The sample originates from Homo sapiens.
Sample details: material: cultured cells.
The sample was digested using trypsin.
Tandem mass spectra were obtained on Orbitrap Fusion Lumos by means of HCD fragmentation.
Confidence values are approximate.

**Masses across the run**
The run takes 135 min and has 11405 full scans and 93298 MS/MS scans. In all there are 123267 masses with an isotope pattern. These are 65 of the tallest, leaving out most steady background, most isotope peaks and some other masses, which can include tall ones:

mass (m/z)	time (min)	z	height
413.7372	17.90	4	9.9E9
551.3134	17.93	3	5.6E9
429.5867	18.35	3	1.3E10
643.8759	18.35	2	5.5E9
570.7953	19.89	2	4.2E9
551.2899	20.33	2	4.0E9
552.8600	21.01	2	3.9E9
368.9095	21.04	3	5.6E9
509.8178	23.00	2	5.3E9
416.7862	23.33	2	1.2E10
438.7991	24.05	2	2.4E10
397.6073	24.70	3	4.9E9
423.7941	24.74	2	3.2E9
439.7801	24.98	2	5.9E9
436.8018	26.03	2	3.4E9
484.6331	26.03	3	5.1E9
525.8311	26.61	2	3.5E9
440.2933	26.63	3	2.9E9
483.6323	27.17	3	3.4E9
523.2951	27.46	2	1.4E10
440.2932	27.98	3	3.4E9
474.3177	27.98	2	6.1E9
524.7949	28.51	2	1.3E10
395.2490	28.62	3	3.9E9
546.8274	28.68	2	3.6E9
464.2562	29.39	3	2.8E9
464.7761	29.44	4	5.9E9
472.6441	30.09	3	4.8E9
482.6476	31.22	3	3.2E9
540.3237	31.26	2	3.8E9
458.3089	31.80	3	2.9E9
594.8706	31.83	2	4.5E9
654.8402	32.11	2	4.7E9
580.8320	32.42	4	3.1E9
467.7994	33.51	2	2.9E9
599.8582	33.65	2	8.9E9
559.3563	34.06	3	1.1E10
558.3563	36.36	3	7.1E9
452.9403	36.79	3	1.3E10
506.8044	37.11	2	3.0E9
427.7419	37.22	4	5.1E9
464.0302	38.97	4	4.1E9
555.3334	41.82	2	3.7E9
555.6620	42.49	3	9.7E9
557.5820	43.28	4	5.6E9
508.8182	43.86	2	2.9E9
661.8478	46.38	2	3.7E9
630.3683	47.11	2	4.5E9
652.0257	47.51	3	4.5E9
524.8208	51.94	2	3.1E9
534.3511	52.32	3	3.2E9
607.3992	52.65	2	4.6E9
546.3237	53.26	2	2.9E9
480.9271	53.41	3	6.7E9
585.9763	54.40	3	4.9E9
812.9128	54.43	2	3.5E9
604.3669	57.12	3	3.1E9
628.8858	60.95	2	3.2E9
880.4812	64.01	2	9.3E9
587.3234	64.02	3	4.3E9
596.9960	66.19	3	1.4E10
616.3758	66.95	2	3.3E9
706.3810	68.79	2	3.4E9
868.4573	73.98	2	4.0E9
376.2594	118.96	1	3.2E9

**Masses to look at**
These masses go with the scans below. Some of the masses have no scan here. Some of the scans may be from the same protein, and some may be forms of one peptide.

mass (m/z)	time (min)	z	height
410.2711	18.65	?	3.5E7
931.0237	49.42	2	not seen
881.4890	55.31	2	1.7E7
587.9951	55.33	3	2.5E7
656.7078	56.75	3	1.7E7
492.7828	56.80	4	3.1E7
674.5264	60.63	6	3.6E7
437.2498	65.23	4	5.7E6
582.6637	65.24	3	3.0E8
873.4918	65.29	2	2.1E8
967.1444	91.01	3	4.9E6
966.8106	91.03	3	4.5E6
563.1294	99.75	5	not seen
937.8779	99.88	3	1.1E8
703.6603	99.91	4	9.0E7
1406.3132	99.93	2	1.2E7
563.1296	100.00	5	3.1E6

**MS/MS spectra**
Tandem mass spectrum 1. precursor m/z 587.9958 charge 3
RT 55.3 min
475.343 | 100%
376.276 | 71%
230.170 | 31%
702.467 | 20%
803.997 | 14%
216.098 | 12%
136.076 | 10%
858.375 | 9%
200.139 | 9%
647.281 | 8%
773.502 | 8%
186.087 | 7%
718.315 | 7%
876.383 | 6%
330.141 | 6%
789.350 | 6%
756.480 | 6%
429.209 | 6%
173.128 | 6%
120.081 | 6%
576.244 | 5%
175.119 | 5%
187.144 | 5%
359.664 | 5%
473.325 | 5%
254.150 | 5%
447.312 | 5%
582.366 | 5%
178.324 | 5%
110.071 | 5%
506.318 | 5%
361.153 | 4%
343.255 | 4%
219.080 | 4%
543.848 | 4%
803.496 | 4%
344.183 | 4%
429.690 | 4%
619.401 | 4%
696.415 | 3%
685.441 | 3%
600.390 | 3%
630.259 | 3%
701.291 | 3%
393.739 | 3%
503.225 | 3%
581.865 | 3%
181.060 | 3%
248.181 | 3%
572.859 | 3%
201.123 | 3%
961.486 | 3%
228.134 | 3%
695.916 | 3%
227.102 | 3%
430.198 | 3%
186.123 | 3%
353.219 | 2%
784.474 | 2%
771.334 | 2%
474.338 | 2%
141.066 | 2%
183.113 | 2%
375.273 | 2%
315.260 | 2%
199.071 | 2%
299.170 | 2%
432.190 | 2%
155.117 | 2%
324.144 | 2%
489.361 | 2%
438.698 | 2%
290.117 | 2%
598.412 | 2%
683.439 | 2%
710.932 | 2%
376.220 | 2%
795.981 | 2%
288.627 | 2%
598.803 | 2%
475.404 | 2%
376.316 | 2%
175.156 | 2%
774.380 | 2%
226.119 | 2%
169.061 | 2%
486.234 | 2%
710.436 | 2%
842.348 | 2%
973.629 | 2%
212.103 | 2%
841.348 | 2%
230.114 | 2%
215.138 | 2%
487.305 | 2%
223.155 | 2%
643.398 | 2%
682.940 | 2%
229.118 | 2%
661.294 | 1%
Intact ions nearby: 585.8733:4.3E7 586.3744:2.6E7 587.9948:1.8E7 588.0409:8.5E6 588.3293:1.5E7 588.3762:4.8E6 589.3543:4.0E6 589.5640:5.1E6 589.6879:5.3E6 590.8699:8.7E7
Interpretation: SQNVM(+15.99)AAASIANIVK(+229.16) (almost certain, 99%)
From: T-complex protein 1 subunit alpha (TCP1, P17987)
Ions assigned: y1 (376.276), y2 (475.343), y4 (702.467), y5 (773.502), y7 (973.629), b2 (216.098), b3 (330.141), b4 (429.209), b5 (576.244), b6 (647.281), b7 (718.315), b8 (789.350), b9 (876.383), y4-NH3 (685.441), y5-NH3 (756.480), b2-NH3 (199.071), b6-NH3 (630.259), b7-NH3 (701.291), b9-H2O (858.375), int. SI-CO (173.128), int. SI-H2O (183.113), int. AN (186.087), int. NI-CO (200.139), int. SI (201.123), int. AAS-H2O (212.103), int. M(+15.99)A (219.080), int. NI (228.134), int. AAS (230.114), int. M(+15.99)AA (290.117), int. IAN (299.170), int. NVM(+15.99) (361.153), int. NVM(+15.99)A (432.190), cleaved tag (230.170)

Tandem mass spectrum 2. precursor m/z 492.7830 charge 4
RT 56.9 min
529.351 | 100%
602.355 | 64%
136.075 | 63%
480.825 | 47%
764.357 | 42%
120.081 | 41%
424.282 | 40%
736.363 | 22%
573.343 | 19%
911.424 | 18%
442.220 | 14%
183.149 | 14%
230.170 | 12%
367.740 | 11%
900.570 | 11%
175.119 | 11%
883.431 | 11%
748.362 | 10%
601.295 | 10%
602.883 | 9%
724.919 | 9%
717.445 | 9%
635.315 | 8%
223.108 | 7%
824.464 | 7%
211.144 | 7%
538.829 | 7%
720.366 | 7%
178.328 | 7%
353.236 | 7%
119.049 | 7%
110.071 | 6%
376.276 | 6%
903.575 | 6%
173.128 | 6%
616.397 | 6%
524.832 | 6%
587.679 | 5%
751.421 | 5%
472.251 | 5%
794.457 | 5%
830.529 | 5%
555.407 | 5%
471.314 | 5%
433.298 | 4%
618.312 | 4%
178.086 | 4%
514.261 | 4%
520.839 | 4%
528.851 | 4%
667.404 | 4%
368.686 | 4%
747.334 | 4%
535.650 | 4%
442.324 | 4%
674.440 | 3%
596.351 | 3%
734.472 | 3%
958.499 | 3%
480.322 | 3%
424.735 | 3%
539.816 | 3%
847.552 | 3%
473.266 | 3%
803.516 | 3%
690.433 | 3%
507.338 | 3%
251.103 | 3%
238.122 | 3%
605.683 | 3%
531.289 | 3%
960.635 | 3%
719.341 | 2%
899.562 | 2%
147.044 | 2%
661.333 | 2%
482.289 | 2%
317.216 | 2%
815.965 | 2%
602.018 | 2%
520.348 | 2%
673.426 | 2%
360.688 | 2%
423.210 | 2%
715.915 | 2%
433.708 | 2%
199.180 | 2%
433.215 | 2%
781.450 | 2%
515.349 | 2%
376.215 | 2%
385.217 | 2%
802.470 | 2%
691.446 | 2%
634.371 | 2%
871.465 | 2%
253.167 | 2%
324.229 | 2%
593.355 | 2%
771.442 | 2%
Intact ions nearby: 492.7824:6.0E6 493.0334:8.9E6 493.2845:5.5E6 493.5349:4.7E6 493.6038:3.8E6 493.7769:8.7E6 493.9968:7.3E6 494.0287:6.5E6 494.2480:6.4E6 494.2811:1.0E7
Interpretation: YSLRDEFPLLTTK(+229.16)R (almost certain, 99%)
From: Thymidylate synthase (TYMS, P04818)
Ions assigned: y1 (175.119), y3^2 (317.216), y4 (734.472), y4^2 (367.740), y5 (847.552), y5^2 (424.282), y6 (960.635), y6^2 (480.825), y7^2 (529.351), y7^3 (353.236), y8^2 (602.883), y9^2 (667.404), y10^2 (724.919), y11^3 (535.650), y12^3 (573.343), y13^3 (602.355), b2 (251.103), b5 (635.315), b6 (764.357), b7 (911.424), y2-NH3 (515.349), y3-NH3 (616.397), y4-NH3 (717.445), y5-NH3 (830.529), y7-H2O^2 (520.348), y7-NH3^2 (520.839), y10-H2O^2 (715.915), y11-NH3^2 (794.457), b6-NH3 (747.334), a2 (223.108), a6 (736.363), a7 (883.431), int. PL-CO (183.149), int. PL (211.144), int. PLL (324.229), int. LRD (385.217), int. SLRD (472.251), int. LRDE (514.261), immonium F (120.081), immonium Y (136.075), cleaved tag (230.170)

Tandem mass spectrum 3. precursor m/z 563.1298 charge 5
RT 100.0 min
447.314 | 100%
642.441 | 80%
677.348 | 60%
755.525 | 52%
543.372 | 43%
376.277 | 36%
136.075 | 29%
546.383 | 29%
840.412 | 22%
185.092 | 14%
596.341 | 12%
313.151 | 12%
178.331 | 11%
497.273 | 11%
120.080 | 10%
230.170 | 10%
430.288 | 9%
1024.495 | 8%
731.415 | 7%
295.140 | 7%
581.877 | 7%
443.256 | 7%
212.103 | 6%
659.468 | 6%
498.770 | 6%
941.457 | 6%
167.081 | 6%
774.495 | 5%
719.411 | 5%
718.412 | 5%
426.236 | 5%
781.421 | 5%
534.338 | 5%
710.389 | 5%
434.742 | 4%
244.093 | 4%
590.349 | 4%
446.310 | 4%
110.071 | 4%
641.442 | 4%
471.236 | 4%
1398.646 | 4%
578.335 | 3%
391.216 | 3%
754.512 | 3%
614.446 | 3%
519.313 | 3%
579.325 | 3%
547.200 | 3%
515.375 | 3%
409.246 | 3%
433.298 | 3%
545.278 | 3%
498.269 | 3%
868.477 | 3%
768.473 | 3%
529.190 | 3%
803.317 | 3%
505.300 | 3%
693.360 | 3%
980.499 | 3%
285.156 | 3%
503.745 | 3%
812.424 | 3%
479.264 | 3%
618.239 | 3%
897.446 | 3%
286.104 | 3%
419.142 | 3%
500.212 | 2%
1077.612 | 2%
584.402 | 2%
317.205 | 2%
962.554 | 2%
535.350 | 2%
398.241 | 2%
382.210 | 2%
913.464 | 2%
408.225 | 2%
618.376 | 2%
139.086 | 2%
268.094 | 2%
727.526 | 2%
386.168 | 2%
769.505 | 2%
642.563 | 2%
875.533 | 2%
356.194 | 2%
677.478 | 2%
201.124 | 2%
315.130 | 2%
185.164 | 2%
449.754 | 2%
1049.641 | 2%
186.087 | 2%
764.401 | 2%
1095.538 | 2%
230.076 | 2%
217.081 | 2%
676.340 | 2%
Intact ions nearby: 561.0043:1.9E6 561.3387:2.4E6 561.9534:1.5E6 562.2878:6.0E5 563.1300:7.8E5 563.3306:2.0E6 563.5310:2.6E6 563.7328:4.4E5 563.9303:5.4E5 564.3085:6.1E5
Interpretation: (+229.16)-SLLVIPNTLAVNAAQDSTDLVAK(+229.16) (almost certain, 99%)
From: T-complex protein 1 subunit alpha (TCP1, P17987)
Ions assigned: y1 (376.277), y2 (447.314), y3 (546.383), y4 (659.468), y5 (774.495), y8 (1077.612), b1 (317.205), b2 (430.288), b3 (543.372), b4 (642.441), b5 (755.525), a3 (515.375), a4 (614.446), a5 (727.526), int. NA (186.087), int. PN (212.103), int. TD (217.081), int. QD (244.093), int. AVN (285.156), int. PNT-H2O (295.140), int. PNT (313.151), int. AQD (315.130), int. AVNA (356.194), int. AAQD (386.168), int. LAVN (398.241), int. DSTD (419.142), int. IPNT (426.236), int. PNTLA (497.273), int. PNTLAV (596.341), cleaved tag (230.170)

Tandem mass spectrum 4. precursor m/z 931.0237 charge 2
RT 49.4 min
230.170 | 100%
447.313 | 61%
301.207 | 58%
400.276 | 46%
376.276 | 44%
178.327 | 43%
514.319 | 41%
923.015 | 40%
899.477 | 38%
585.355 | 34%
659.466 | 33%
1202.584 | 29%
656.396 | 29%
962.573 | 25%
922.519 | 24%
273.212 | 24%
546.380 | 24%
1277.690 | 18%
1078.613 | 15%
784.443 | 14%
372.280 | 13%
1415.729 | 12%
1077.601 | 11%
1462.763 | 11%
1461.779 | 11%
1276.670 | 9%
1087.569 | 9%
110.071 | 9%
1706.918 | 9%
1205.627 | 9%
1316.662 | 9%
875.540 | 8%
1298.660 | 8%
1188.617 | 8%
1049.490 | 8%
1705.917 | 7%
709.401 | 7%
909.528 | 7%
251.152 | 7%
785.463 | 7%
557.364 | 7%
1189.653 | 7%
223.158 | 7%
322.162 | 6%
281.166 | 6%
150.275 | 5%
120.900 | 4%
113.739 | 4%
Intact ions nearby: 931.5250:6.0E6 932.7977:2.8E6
Relative to scan 3, this peptide measures about 950.58 Da lighter. Shared peaks include that scan's y1, y2, y3, y4 and y8.
Interpretation: (+229.16)-AVNAAQDSTDLVAK(+229.16) (almost certain, 99%)
From: T-complex protein 1 subunit alpha (TCP1, P17987)
Ions assigned: y1 (376.276), y2 (447.313), y3 (546.380), y4 (659.466), y6 (875.540), y7 (962.573), y8 (1077.601), y12 (1461.779), b1 (301.207), b2 (400.276), b3 (514.319), b4 (585.355), b5 (656.396), b7 (899.477), b9 (1087.569), b10 (1202.584), a1 (273.212), a2 (372.280), a4 (557.364), parent-NH3^2 (922.519), cleaved tag (230.170), parent-NH3^2 13C (923.015)

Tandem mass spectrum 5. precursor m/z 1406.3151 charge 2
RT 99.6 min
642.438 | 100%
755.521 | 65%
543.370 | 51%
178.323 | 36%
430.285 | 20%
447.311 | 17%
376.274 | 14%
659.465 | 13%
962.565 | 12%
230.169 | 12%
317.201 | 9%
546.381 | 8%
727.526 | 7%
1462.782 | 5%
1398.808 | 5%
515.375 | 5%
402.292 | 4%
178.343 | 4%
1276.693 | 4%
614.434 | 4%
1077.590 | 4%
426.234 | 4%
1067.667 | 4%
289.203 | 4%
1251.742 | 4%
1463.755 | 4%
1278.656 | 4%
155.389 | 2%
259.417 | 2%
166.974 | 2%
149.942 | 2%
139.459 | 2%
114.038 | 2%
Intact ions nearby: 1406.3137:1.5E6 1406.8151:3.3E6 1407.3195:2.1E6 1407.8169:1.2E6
The same neutral mass as scan 3, in a different charge state and at about the same time. Recurring here: that scan's b3, b4, b5, y1, y2, y3, y4 and y8.
Interpretation: (+229.16)-SLLVIPNTLAVNAAQDSTDLVAK(+229.16) (almost certain, 99%)
From: T-complex protein 1 subunit alpha (TCP1, P17987)
Ions assigned: y1 (376.274), y2 (447.311), y3 (546.381), y4 (659.465), y7 (962.565), y8 (1077.590), y10 (1276.693), b1 (317.201), b2 (430.285), b3 (543.370), b4 (642.438), b5 (755.521), b8 (1067.667), a1 (289.203), a2 (402.292), a3 (515.375), a5 (727.526), int. IPNT (426.234), cleaved tag (230.169)

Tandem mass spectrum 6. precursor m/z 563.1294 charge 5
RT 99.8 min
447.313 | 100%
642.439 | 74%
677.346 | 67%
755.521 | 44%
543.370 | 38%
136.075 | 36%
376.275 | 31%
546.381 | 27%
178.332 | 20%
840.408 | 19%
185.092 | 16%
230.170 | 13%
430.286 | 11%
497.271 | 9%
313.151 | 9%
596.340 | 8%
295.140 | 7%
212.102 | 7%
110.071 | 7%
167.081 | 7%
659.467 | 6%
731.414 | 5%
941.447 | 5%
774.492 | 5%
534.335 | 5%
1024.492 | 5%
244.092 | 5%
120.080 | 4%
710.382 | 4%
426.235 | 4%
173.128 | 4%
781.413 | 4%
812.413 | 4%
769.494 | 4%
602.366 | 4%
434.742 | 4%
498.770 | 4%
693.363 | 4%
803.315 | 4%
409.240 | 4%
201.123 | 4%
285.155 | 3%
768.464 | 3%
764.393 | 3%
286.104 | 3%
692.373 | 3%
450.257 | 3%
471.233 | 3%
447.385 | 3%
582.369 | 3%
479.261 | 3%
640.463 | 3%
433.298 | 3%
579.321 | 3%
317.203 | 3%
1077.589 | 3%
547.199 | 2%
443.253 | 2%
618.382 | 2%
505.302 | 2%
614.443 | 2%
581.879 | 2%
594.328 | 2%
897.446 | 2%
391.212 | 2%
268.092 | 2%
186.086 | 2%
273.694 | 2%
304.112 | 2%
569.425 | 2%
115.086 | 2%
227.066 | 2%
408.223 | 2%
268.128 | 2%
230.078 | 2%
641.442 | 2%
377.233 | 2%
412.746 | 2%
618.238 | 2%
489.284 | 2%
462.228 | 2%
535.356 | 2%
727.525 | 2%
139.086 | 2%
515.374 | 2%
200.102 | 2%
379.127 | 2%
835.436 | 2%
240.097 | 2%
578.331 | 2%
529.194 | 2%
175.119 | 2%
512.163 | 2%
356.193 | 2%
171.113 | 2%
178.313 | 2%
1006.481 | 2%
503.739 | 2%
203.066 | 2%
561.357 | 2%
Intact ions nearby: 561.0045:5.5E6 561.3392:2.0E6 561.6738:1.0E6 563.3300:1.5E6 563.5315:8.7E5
Same precursor as scan 3 and at about the same time. The peaks in common include that scan's b4, b5, y1, y2, y3, y4, y5 and y8.
Interpretation: (+229.16)-SLLVIPNTLAVNAAQDSTDLVAK(+229.16) (almost certain, 99%)
From: T-complex protein 1 subunit alpha (TCP1, P17987)
Ions assigned: y1 (376.275), y2 (447.313), y3 (546.381), y3^2 (273.694), y4 (659.467), y5 (774.492), y8 (1077.589), b1 (317.203), b2 (430.286), b3 (543.370), b4 (642.439), b5 (755.521), y9-H2O^2 (594.328), a3 (515.374), a4 (614.443), a5 (727.525), int. AV (171.113), int. NA (186.086), int. AQ (200.102), int. DS (203.066), int. PN (212.102), int. QD (244.092), int. AVN (285.155), int. DST-H2O (286.104), int. PNT-H2O (295.140), int. DST (304.112), int. PNT (313.151), int. AVNA (356.193), int. IPNT (426.235), int. PNTLA (497.271), int. PNTLAV (596.340), cleaved tag (230.170)

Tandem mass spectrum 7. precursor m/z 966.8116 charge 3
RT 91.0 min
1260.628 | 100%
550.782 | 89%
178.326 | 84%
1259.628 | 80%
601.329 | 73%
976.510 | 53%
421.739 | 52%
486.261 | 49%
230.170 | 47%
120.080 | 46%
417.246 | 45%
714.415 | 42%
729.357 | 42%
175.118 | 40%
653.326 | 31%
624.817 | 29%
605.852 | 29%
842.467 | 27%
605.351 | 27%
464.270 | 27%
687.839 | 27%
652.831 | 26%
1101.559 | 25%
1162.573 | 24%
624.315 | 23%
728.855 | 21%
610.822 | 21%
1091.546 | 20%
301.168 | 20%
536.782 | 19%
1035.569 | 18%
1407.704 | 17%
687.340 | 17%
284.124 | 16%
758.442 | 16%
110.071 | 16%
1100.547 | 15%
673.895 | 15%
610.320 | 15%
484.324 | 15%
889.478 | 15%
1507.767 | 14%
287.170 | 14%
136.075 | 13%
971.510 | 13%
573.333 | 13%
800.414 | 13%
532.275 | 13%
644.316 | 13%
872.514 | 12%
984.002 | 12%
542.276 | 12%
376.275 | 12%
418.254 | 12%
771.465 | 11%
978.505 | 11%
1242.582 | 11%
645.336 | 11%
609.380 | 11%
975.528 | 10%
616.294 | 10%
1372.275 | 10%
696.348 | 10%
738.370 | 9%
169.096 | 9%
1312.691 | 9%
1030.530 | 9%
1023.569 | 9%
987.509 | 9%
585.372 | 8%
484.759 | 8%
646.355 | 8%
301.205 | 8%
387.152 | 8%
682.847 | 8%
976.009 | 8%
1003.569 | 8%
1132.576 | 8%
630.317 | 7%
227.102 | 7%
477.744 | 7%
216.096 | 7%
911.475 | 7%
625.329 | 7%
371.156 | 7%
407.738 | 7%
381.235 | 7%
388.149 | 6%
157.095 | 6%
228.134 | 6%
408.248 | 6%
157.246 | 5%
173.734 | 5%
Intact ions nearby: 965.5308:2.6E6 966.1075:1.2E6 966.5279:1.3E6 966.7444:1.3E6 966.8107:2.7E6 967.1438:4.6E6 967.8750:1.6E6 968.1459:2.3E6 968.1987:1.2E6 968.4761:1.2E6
Interpretation: (+229.16)-AYHLQEEFGSTFPADSMLLDLER (almost certain, 99%)
From: Mitoguardin 2 (MIGA2, Q7L4E1)
Ions assigned: y1 (175.118), y3 (417.246), y4 (532.275), y6 (758.442), y7 (889.478), y8 (976.510), y9 (1091.546), y10 (1162.573), y11 (1259.628), y11^2 (630.317), y13 (1507.767), b1 (301.205), b2 (464.270), b3 (601.329), b3^2 (301.168), b4 (714.415), b5 (842.467), b5^2 (421.739), b6 (971.510), b6^2 (486.261), b7 (1100.547), b7^2 (550.782), b8^2 (624.315), b9^2 (652.831), b10^2 (696.348), b6-NH3^2 (477.744), b7-NH3^2 (542.276), b9-NH3^2 (644.316), b10-H2O^2 (687.340), b10-NH3^2 (687.839), a3 (573.333), int. PA (169.096), int. PAD (284.124), int. PADS (371.156), int. QEE (387.152), immonium H (110.071), immonium F (120.080), immonium Y (136.075), cleaved tag (230.170), b8^2 13C (624.817), y11 13C (1260.628)

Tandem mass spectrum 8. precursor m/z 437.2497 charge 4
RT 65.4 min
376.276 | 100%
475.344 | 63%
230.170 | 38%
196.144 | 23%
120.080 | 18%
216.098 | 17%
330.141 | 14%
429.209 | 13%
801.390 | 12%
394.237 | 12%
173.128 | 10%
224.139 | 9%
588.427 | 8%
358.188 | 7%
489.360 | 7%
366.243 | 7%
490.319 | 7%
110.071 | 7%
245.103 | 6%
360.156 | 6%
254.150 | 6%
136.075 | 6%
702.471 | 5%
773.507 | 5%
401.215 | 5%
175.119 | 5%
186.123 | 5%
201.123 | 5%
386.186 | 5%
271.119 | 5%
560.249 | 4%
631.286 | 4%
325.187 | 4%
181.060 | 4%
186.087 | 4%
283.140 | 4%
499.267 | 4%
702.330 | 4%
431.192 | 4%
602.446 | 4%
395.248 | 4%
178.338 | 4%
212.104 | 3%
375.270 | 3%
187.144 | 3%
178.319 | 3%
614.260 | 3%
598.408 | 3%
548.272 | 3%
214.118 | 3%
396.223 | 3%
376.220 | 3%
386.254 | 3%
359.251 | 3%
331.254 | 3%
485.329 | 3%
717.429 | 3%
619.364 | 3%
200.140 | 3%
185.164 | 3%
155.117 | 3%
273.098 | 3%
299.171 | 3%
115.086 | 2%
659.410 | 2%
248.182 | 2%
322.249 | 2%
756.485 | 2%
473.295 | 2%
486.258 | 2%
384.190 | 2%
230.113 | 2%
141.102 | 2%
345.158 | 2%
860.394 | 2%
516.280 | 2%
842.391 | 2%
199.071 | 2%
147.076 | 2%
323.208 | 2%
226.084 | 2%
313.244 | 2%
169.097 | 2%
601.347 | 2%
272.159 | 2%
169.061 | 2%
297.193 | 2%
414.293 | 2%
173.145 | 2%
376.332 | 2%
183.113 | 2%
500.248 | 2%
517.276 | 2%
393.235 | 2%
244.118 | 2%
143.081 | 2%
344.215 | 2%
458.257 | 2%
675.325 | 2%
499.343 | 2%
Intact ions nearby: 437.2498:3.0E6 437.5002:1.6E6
Against scan 1, this peptide measures about 16.00 Da lighter. Shared peaks include scan 1's b2, b3, b4, y1, y2, y4 and y5. Shifted by that mass: scan 1's b5 to 560.249, b6 to 631.286, b7 to 702.330, b9 to 860.394.
Interpretation: SQNVMAAASIANIVK(+229.16) (almost certain, 99%)
From: T-complex protein 1 subunit alpha (TCP1, P17987)
Ions assigned: y1 (376.276), y2 (475.344), y3 (588.427), y4 (702.471), y5 (773.507), b2 (216.098), b3 (330.141), b4 (429.209), b5 (560.249), b6 (631.286), b7 (702.330), b9 (860.394), y1-NH3 (359.251), y5-NH3 (756.485), b2-NH3 (199.071), b6-NH3 (614.260), a4 (401.215), int. AA-CO (115.086), int. AA (143.081), int. SI-CO (173.128), int. SI-H2O (183.113), int. AN (186.087), int. NV-CO (186.123), int. SI (201.123), int. AAS-H2O (212.104), int. NV (214.118), int. AAS (230.113), int. ASI-H2O (254.150), int. ASI (272.159), int. IAN (299.171), int. NVM (345.158), cleaved tag (230.170)

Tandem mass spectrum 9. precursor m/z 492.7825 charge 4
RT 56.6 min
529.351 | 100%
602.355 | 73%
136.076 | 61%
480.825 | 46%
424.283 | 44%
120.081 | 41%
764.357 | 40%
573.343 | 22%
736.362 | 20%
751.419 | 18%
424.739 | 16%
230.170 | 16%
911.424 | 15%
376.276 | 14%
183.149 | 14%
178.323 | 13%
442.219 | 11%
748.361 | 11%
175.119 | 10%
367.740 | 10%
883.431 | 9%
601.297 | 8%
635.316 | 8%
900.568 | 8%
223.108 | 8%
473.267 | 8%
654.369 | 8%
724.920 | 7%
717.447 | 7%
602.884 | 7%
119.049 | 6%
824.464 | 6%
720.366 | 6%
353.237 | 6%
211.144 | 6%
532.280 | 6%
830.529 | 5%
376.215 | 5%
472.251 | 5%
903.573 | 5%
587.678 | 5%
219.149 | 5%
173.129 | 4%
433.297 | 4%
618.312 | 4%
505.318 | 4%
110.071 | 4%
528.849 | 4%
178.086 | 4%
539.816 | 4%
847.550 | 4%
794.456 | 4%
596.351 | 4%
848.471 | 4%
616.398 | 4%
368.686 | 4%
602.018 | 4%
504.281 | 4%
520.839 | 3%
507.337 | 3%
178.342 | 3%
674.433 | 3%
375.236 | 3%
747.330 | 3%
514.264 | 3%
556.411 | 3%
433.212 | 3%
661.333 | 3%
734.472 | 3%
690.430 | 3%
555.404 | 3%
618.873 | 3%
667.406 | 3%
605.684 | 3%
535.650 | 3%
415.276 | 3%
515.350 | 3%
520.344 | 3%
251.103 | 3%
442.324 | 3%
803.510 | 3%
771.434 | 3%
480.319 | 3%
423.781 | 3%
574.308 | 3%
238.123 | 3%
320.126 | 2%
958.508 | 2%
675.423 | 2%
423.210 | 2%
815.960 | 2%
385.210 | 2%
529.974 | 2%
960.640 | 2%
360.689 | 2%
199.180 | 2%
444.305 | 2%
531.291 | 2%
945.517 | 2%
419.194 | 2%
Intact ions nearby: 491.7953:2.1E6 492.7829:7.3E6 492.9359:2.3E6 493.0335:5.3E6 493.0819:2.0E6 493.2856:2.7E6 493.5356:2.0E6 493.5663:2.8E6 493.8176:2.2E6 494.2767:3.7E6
The same precursor as scan 2 and at about the same time. Recurring here: that scan's y7^2, y7^3, y8^2, y9^2, y10^2, y11^3, y12^3 and y13^3.
Interpretation: YSLRDEFPLLTTK(+229.16)R (almost certain, 99%)
From: Thymidylate synthase (TYMS, P04818)
Ions assigned: y1 (175.119), y4 (734.472), y4^2 (367.740), y5 (847.550), y5^2 (424.283), y6 (960.640), y6^2 (480.825), y7^2 (529.351), y7^3 (353.237), y8^2 (602.884), y9^2 (667.406), y10^2 (724.920), y11^3 (535.650), y12^3 (573.343), y13^3 (602.355), b2 (251.103), b5 (635.316), b6 (764.357), b7 (911.424), y2-NH3 (515.350), y3-NH3 (616.398), y4-NH3 (717.447), y5-NH3 (830.529), y5-H2O^2 (415.276), y7-H2O^2 (520.344), y7-NH3^2 (520.839), y11-NH3^2 (794.456), b6-NH3 (747.330), a2 (223.108), a6 (736.362), a7 (883.431), int. PL-CO (183.149), int. PL (211.144), int. SLRD (472.251), int. LRDE (514.264), immonium F (120.081), immonium Y (136.076), cleaved tag (230.170)

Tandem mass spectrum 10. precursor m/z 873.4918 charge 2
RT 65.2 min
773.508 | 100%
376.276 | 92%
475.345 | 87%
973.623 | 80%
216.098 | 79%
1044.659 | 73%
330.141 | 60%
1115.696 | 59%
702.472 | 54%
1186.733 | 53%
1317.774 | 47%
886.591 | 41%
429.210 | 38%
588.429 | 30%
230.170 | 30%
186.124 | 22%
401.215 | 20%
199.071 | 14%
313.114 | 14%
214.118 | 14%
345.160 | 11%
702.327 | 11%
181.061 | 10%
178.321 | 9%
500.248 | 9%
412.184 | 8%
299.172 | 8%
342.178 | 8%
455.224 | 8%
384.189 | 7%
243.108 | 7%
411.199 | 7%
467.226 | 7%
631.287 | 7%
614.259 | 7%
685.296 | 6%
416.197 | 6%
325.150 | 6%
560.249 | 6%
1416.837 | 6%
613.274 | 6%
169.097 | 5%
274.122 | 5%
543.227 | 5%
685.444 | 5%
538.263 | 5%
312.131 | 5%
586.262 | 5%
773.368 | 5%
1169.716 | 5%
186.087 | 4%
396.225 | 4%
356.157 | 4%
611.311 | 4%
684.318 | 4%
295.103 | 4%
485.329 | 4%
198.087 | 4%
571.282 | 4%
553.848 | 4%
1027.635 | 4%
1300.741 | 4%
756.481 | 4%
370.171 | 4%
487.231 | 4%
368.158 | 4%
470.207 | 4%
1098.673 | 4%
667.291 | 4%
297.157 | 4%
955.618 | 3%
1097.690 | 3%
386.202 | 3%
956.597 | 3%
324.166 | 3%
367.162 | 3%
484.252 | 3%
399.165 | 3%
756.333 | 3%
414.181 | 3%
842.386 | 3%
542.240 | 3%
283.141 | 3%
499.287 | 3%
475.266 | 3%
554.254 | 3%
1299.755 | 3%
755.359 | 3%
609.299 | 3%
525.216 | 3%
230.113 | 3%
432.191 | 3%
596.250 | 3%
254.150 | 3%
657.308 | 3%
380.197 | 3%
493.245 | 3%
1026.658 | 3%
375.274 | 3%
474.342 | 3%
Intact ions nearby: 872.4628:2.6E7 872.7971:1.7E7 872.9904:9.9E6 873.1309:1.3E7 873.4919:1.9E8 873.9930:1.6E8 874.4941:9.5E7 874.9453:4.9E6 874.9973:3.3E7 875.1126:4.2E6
Same neutral mass as scan 8, at another charge and at about the same time. Shared peaks include scan 8's b5, b6, b7, y1, y2, y3, y4 and y5.
Interpretation: SQNVMAAASIANIVK(+229.16) (almost certain, 99%)
From: T-complex protein 1 subunit alpha (TCP1, P17987)
Ions assigned: y1 (376.276), y2 (475.345), y3 (588.429), y4 (702.472), y5 (773.508), y6 (886.591), y7 (973.623), y8 (1044.659), y9 (1115.696), y10 (1186.733), y11 (1317.774), y12 (1416.837), b2 (216.098), b3 (330.141), b4 (429.210), b5 (560.249), b6 (631.287), b7 (702.327), b8 (773.368), y4-NH3 (685.444), y5-NH3 (756.481), y7-H2O (955.618), y7-NH3 (956.597), y8-H2O (1026.658), y8-NH3 (1027.635), y9-H2O (1097.690), y9-NH3 (1098.673), y10-NH3 (1169.716), y11-H2O (1299.755), y11-NH3 (1300.741), b2-H2O (198.087), b2-NH3 (199.071), b3-H2O (312.131), b3-NH3 (313.114), b4-H2O (411.199), b4-NH3 (412.184), b5-H2O (542.240), b5-NH3 (543.227), b6-H2O (613.274), b6-NH3 (614.259), b7-H2O (684.318), b7-NH3 (685.296), b8-NH3 (756.333), b9-H2O (842.386), a4 (401.215), int. AN (186.087), int. NV-CO (186.124), int. NV (214.118), int. AAS (230.113), int. QN (243.108), int. MAA (274.122), int. IAN (299.172), int. QNV (342.178), int. NVM (345.160), int. SIAN (386.202), int. NVMA (416.197), cleaved tag (230.170)

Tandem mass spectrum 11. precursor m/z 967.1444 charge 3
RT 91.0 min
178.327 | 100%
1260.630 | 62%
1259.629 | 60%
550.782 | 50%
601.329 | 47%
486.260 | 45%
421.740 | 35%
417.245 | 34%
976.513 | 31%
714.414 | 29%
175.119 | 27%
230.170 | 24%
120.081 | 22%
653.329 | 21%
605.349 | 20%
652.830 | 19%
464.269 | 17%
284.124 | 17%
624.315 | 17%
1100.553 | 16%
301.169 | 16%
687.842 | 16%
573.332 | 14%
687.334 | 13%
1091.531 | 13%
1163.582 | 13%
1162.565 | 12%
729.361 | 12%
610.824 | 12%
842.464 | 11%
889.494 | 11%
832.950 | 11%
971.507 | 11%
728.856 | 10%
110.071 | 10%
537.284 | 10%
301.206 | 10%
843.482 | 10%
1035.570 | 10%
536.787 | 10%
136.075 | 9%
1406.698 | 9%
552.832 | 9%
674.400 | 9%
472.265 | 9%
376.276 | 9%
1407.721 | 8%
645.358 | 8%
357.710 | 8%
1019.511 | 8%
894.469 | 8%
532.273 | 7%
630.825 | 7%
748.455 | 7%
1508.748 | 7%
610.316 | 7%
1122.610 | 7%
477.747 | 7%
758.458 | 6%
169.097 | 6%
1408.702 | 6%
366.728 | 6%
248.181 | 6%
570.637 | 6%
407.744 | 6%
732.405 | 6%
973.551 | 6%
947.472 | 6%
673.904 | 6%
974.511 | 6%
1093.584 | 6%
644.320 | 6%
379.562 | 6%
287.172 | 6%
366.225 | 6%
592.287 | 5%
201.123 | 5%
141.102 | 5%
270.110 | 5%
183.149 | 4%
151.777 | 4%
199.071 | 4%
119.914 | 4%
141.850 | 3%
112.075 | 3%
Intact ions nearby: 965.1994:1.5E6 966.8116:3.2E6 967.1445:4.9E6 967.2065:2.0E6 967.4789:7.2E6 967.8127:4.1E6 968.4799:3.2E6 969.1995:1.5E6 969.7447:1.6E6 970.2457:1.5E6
Interpretation: (+229.16)-AYHLQEEFGSTFPADSMLLDLER via the M+1 peak (almost certain, 99%)
From: Mitoguardin 2 (MIGA2, Q7L4E1)
Ions assigned: y1 (175.119), y3 (417.245), y4 (532.273), y5 (645.358), y8 (976.513), y9 (1091.531), y10 (1162.565), y11 (1259.629), y12 (1406.698), b1 (301.206), b2 (464.269), b3 (601.329), b3^2 (301.169), b4 (714.414), b4^2 (357.710), b5 (842.464), b5^2 (421.740), b6 (971.507), b6^2 (486.260), b7 (1100.553), b7^2 (550.782), b8^2 (624.315), b9^2 (652.830), b6-NH3^2 (477.747), b9-NH3^2 (644.320), b10-H2O^2 (687.334), a3 (573.332), int. PA-CO (141.102), int. PA (169.097), int. PAD (284.124), immonium H (110.071), immonium F (120.081), immonium Y (136.075), cleaved tag (230.170), b9^2 13C (653.329), y11 13C (1260.630)

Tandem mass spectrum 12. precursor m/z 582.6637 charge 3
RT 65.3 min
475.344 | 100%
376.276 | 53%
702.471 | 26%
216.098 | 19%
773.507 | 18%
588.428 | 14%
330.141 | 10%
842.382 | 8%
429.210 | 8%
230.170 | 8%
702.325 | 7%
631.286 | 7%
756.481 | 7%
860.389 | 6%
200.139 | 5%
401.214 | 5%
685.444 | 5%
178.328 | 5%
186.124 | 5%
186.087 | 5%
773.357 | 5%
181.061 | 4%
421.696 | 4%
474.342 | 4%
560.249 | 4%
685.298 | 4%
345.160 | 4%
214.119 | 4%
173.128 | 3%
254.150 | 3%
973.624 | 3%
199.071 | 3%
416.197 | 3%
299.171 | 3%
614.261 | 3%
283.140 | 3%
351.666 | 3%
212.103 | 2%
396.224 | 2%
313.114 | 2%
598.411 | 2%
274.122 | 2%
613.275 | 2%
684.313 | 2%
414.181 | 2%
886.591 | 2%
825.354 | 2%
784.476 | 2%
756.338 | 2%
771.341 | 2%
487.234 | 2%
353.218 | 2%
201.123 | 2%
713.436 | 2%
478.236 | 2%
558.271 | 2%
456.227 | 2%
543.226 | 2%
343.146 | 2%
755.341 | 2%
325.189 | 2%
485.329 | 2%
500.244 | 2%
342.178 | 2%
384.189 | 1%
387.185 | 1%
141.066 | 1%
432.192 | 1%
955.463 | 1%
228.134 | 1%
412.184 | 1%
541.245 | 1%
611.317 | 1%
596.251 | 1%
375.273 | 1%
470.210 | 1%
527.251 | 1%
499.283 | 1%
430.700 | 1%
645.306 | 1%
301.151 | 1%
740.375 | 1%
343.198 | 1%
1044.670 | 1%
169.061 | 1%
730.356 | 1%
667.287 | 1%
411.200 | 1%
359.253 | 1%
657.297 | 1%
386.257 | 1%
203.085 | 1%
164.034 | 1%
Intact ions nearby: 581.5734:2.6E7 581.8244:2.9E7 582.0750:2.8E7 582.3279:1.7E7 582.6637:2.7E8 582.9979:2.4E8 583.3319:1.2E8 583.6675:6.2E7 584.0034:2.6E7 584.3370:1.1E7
Same neutral mass as scan 10, in a different charge state and at about the same time. The peaks in common include that scan's y1, y2, y3, y4, y5, y6, y7 and y8.
Interpretation: SQNVMAAASIANIVK(+229.16) (almost certain, 99%)
From: T-complex protein 1 subunit alpha (TCP1, P17987)
Ions assigned: y1 (376.276), y2 (475.344), y3 (588.428), y4 (702.471), y5 (773.507), y6 (886.591), y7 (973.624), y8 (1044.670), b2 (216.098), b3 (330.141), b4 (429.210), b5 (560.249), b6 (631.286), b7 (702.325), b8 (773.357), b9 (860.389), y1-NH3 (359.253), y4-NH3 (685.444), y5-NH3 (756.481), b2-NH3 (199.071), b3-NH3 (313.114), b4-H2O (411.200), b4-NH3 (412.184), b5-NH3 (543.226), b6-H2O (613.275), b6-NH3 (614.261), b7-H2O (684.313), b7-NH3 (685.298), b8-NH3 (756.338), b9-H2O (842.382), b10-H2O (955.463), a4 (401.214), int. SI-CO (173.128), int. AN (186.087), int. NV-CO (186.124), int. NI-CO (200.139), int. SI (201.123), int. MA (203.085), int. NV (214.119), int. NI (228.134), int. MAA (274.122), int. IAN (299.171), int. AAAS (301.151), int. QNV (342.178), int. AASI (343.198), int. NVM (345.160), int. NVMA (416.197), cleaved tag (230.170)

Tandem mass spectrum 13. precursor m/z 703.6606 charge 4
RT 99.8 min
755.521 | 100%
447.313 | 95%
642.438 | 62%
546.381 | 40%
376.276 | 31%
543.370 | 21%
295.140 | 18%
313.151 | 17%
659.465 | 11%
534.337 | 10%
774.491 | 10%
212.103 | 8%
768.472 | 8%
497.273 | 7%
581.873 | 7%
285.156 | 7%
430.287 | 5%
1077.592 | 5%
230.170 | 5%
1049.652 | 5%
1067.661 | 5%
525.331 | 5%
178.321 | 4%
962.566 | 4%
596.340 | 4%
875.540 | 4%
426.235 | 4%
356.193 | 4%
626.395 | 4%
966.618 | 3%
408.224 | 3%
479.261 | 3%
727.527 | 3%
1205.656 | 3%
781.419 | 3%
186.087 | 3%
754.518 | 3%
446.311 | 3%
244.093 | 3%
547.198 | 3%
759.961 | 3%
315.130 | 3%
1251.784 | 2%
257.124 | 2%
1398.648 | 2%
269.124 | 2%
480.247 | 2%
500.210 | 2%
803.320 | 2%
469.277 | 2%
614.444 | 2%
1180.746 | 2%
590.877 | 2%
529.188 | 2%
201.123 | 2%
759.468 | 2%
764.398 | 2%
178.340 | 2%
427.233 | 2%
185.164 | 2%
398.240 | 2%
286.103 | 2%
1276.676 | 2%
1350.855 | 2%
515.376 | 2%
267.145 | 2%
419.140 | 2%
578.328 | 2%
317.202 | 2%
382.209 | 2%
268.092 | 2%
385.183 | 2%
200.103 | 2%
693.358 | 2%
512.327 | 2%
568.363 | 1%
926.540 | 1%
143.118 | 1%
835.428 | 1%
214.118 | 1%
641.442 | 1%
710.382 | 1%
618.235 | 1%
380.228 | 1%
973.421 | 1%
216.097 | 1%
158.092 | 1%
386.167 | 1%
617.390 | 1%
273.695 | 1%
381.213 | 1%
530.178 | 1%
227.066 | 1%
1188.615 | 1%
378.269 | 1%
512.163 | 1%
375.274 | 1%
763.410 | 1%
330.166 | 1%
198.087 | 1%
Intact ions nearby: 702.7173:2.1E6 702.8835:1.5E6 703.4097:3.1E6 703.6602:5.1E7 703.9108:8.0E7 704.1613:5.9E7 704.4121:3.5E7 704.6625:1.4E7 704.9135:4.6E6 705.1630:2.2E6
Same neutral mass as scan 3, at another charge and at about the same time. Shared peaks include scan 3's b4, b5, y1, y2, y3, y4, y5 and y8.
Interpretation: (+229.16)-SLLVIPNTLAVNAAQDSTDLVAK(+229.16) (almost certain, 99%)
From: T-complex protein 1 subunit alpha (TCP1, P17987)
Ions assigned: y1 (376.276), y2 (447.313), y3 (546.381), y3^2 (273.695), y4 (659.465), y5 (774.491), y6 (875.540), y7 (962.566), y8 (1077.592), y9 (1205.656), y21^4 (596.340), b1 (317.202), b2 (430.287), b3 (543.370), b4 (642.438), b5 (755.521), b7 (966.618), b8 (1067.661), b9 (1180.746), b10 (1251.784), b11 (1350.855), b8-H2O (1049.652), a3 (515.376), a4 (614.444), a5 (727.527), int. NA-CO (158.092), int. NA (186.087), int. NT-H2O (198.087), int. AQ (200.103), int. PN (212.103), int. VN (214.118), int. NT (216.097), int. QD (244.093), int. NAA (257.124), int. AVN (285.156), int. PNT-H2O (295.140), int. PNT (313.151), int. AQD (315.130), int. TDL (330.166), int. AVNA (356.193), int. NAAQ (385.183), int. AAQD (386.167), int. LAVN (398.240), int. DSTD (419.140), int. IPNT (426.235), int. PNTLA (497.273), cleaved tag (230.170)

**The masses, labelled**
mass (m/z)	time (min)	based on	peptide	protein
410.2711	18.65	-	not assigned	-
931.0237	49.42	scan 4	(+229.16)-AVNAAQDSTDLVAK(+229.16)	TCP1
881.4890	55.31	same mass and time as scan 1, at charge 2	SQNVM(+15.99)AAASIANIVK(+229.16)	TCP1
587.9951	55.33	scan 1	SQNVM(+15.99)AAASIANIVK(+229.16)	TCP1
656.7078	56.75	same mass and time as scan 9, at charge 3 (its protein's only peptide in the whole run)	YSLRDEFPLLTTK(+229.16)R	TYMS (rests on one peptide)
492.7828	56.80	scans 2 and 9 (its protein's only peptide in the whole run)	YSLRDEFPLLTTK(+229.16)R	TYMS (rests on one peptide)
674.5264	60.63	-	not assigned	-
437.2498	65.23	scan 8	SQNVMAAASIANIVK(+229.16)	TCP1
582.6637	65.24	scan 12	SQNVMAAASIANIVK(+229.16)	TCP1
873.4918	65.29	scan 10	SQNVMAAASIANIVK(+229.16)	TCP1
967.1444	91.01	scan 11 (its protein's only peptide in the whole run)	(+229.16)-AYHLQEEFGSTFPADSMLLDLER via the M+1 peak	MIGA2 (rests on one peptide)
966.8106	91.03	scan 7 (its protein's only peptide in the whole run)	(+229.16)-AYHLQEEFGSTFPADSMLLDLER	MIGA2 (rests on one peptide)
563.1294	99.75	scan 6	(+229.16)-SLLVIPNTLAVNAAQDSTDLVAK(+229.16)	TCP1
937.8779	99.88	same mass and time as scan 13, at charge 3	(+229.16)-SLLVIPNTLAVNAAQDSTDLVAK(+229.16)	TCP1
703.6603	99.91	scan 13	(+229.16)-SLLVIPNTLAVNAAQDSTDLVAK(+229.16)	TCP1
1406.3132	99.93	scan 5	(+229.16)-SLLVIPNTLAVNAAQDSTDLVAK(+229.16)	TCP1
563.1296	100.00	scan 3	(+229.16)-SLLVIPNTLAVNAAQDSTDLVAK(+229.16)	TCP1

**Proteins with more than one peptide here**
- Scans 1, 3, 4, 5, 6, 8, 10, 12 and 13: 3 peptides of T-complex protein 1 subunit alpha (TCP1, P17987). These scans cover residues 19-33 and 444-466 of its 556 residues.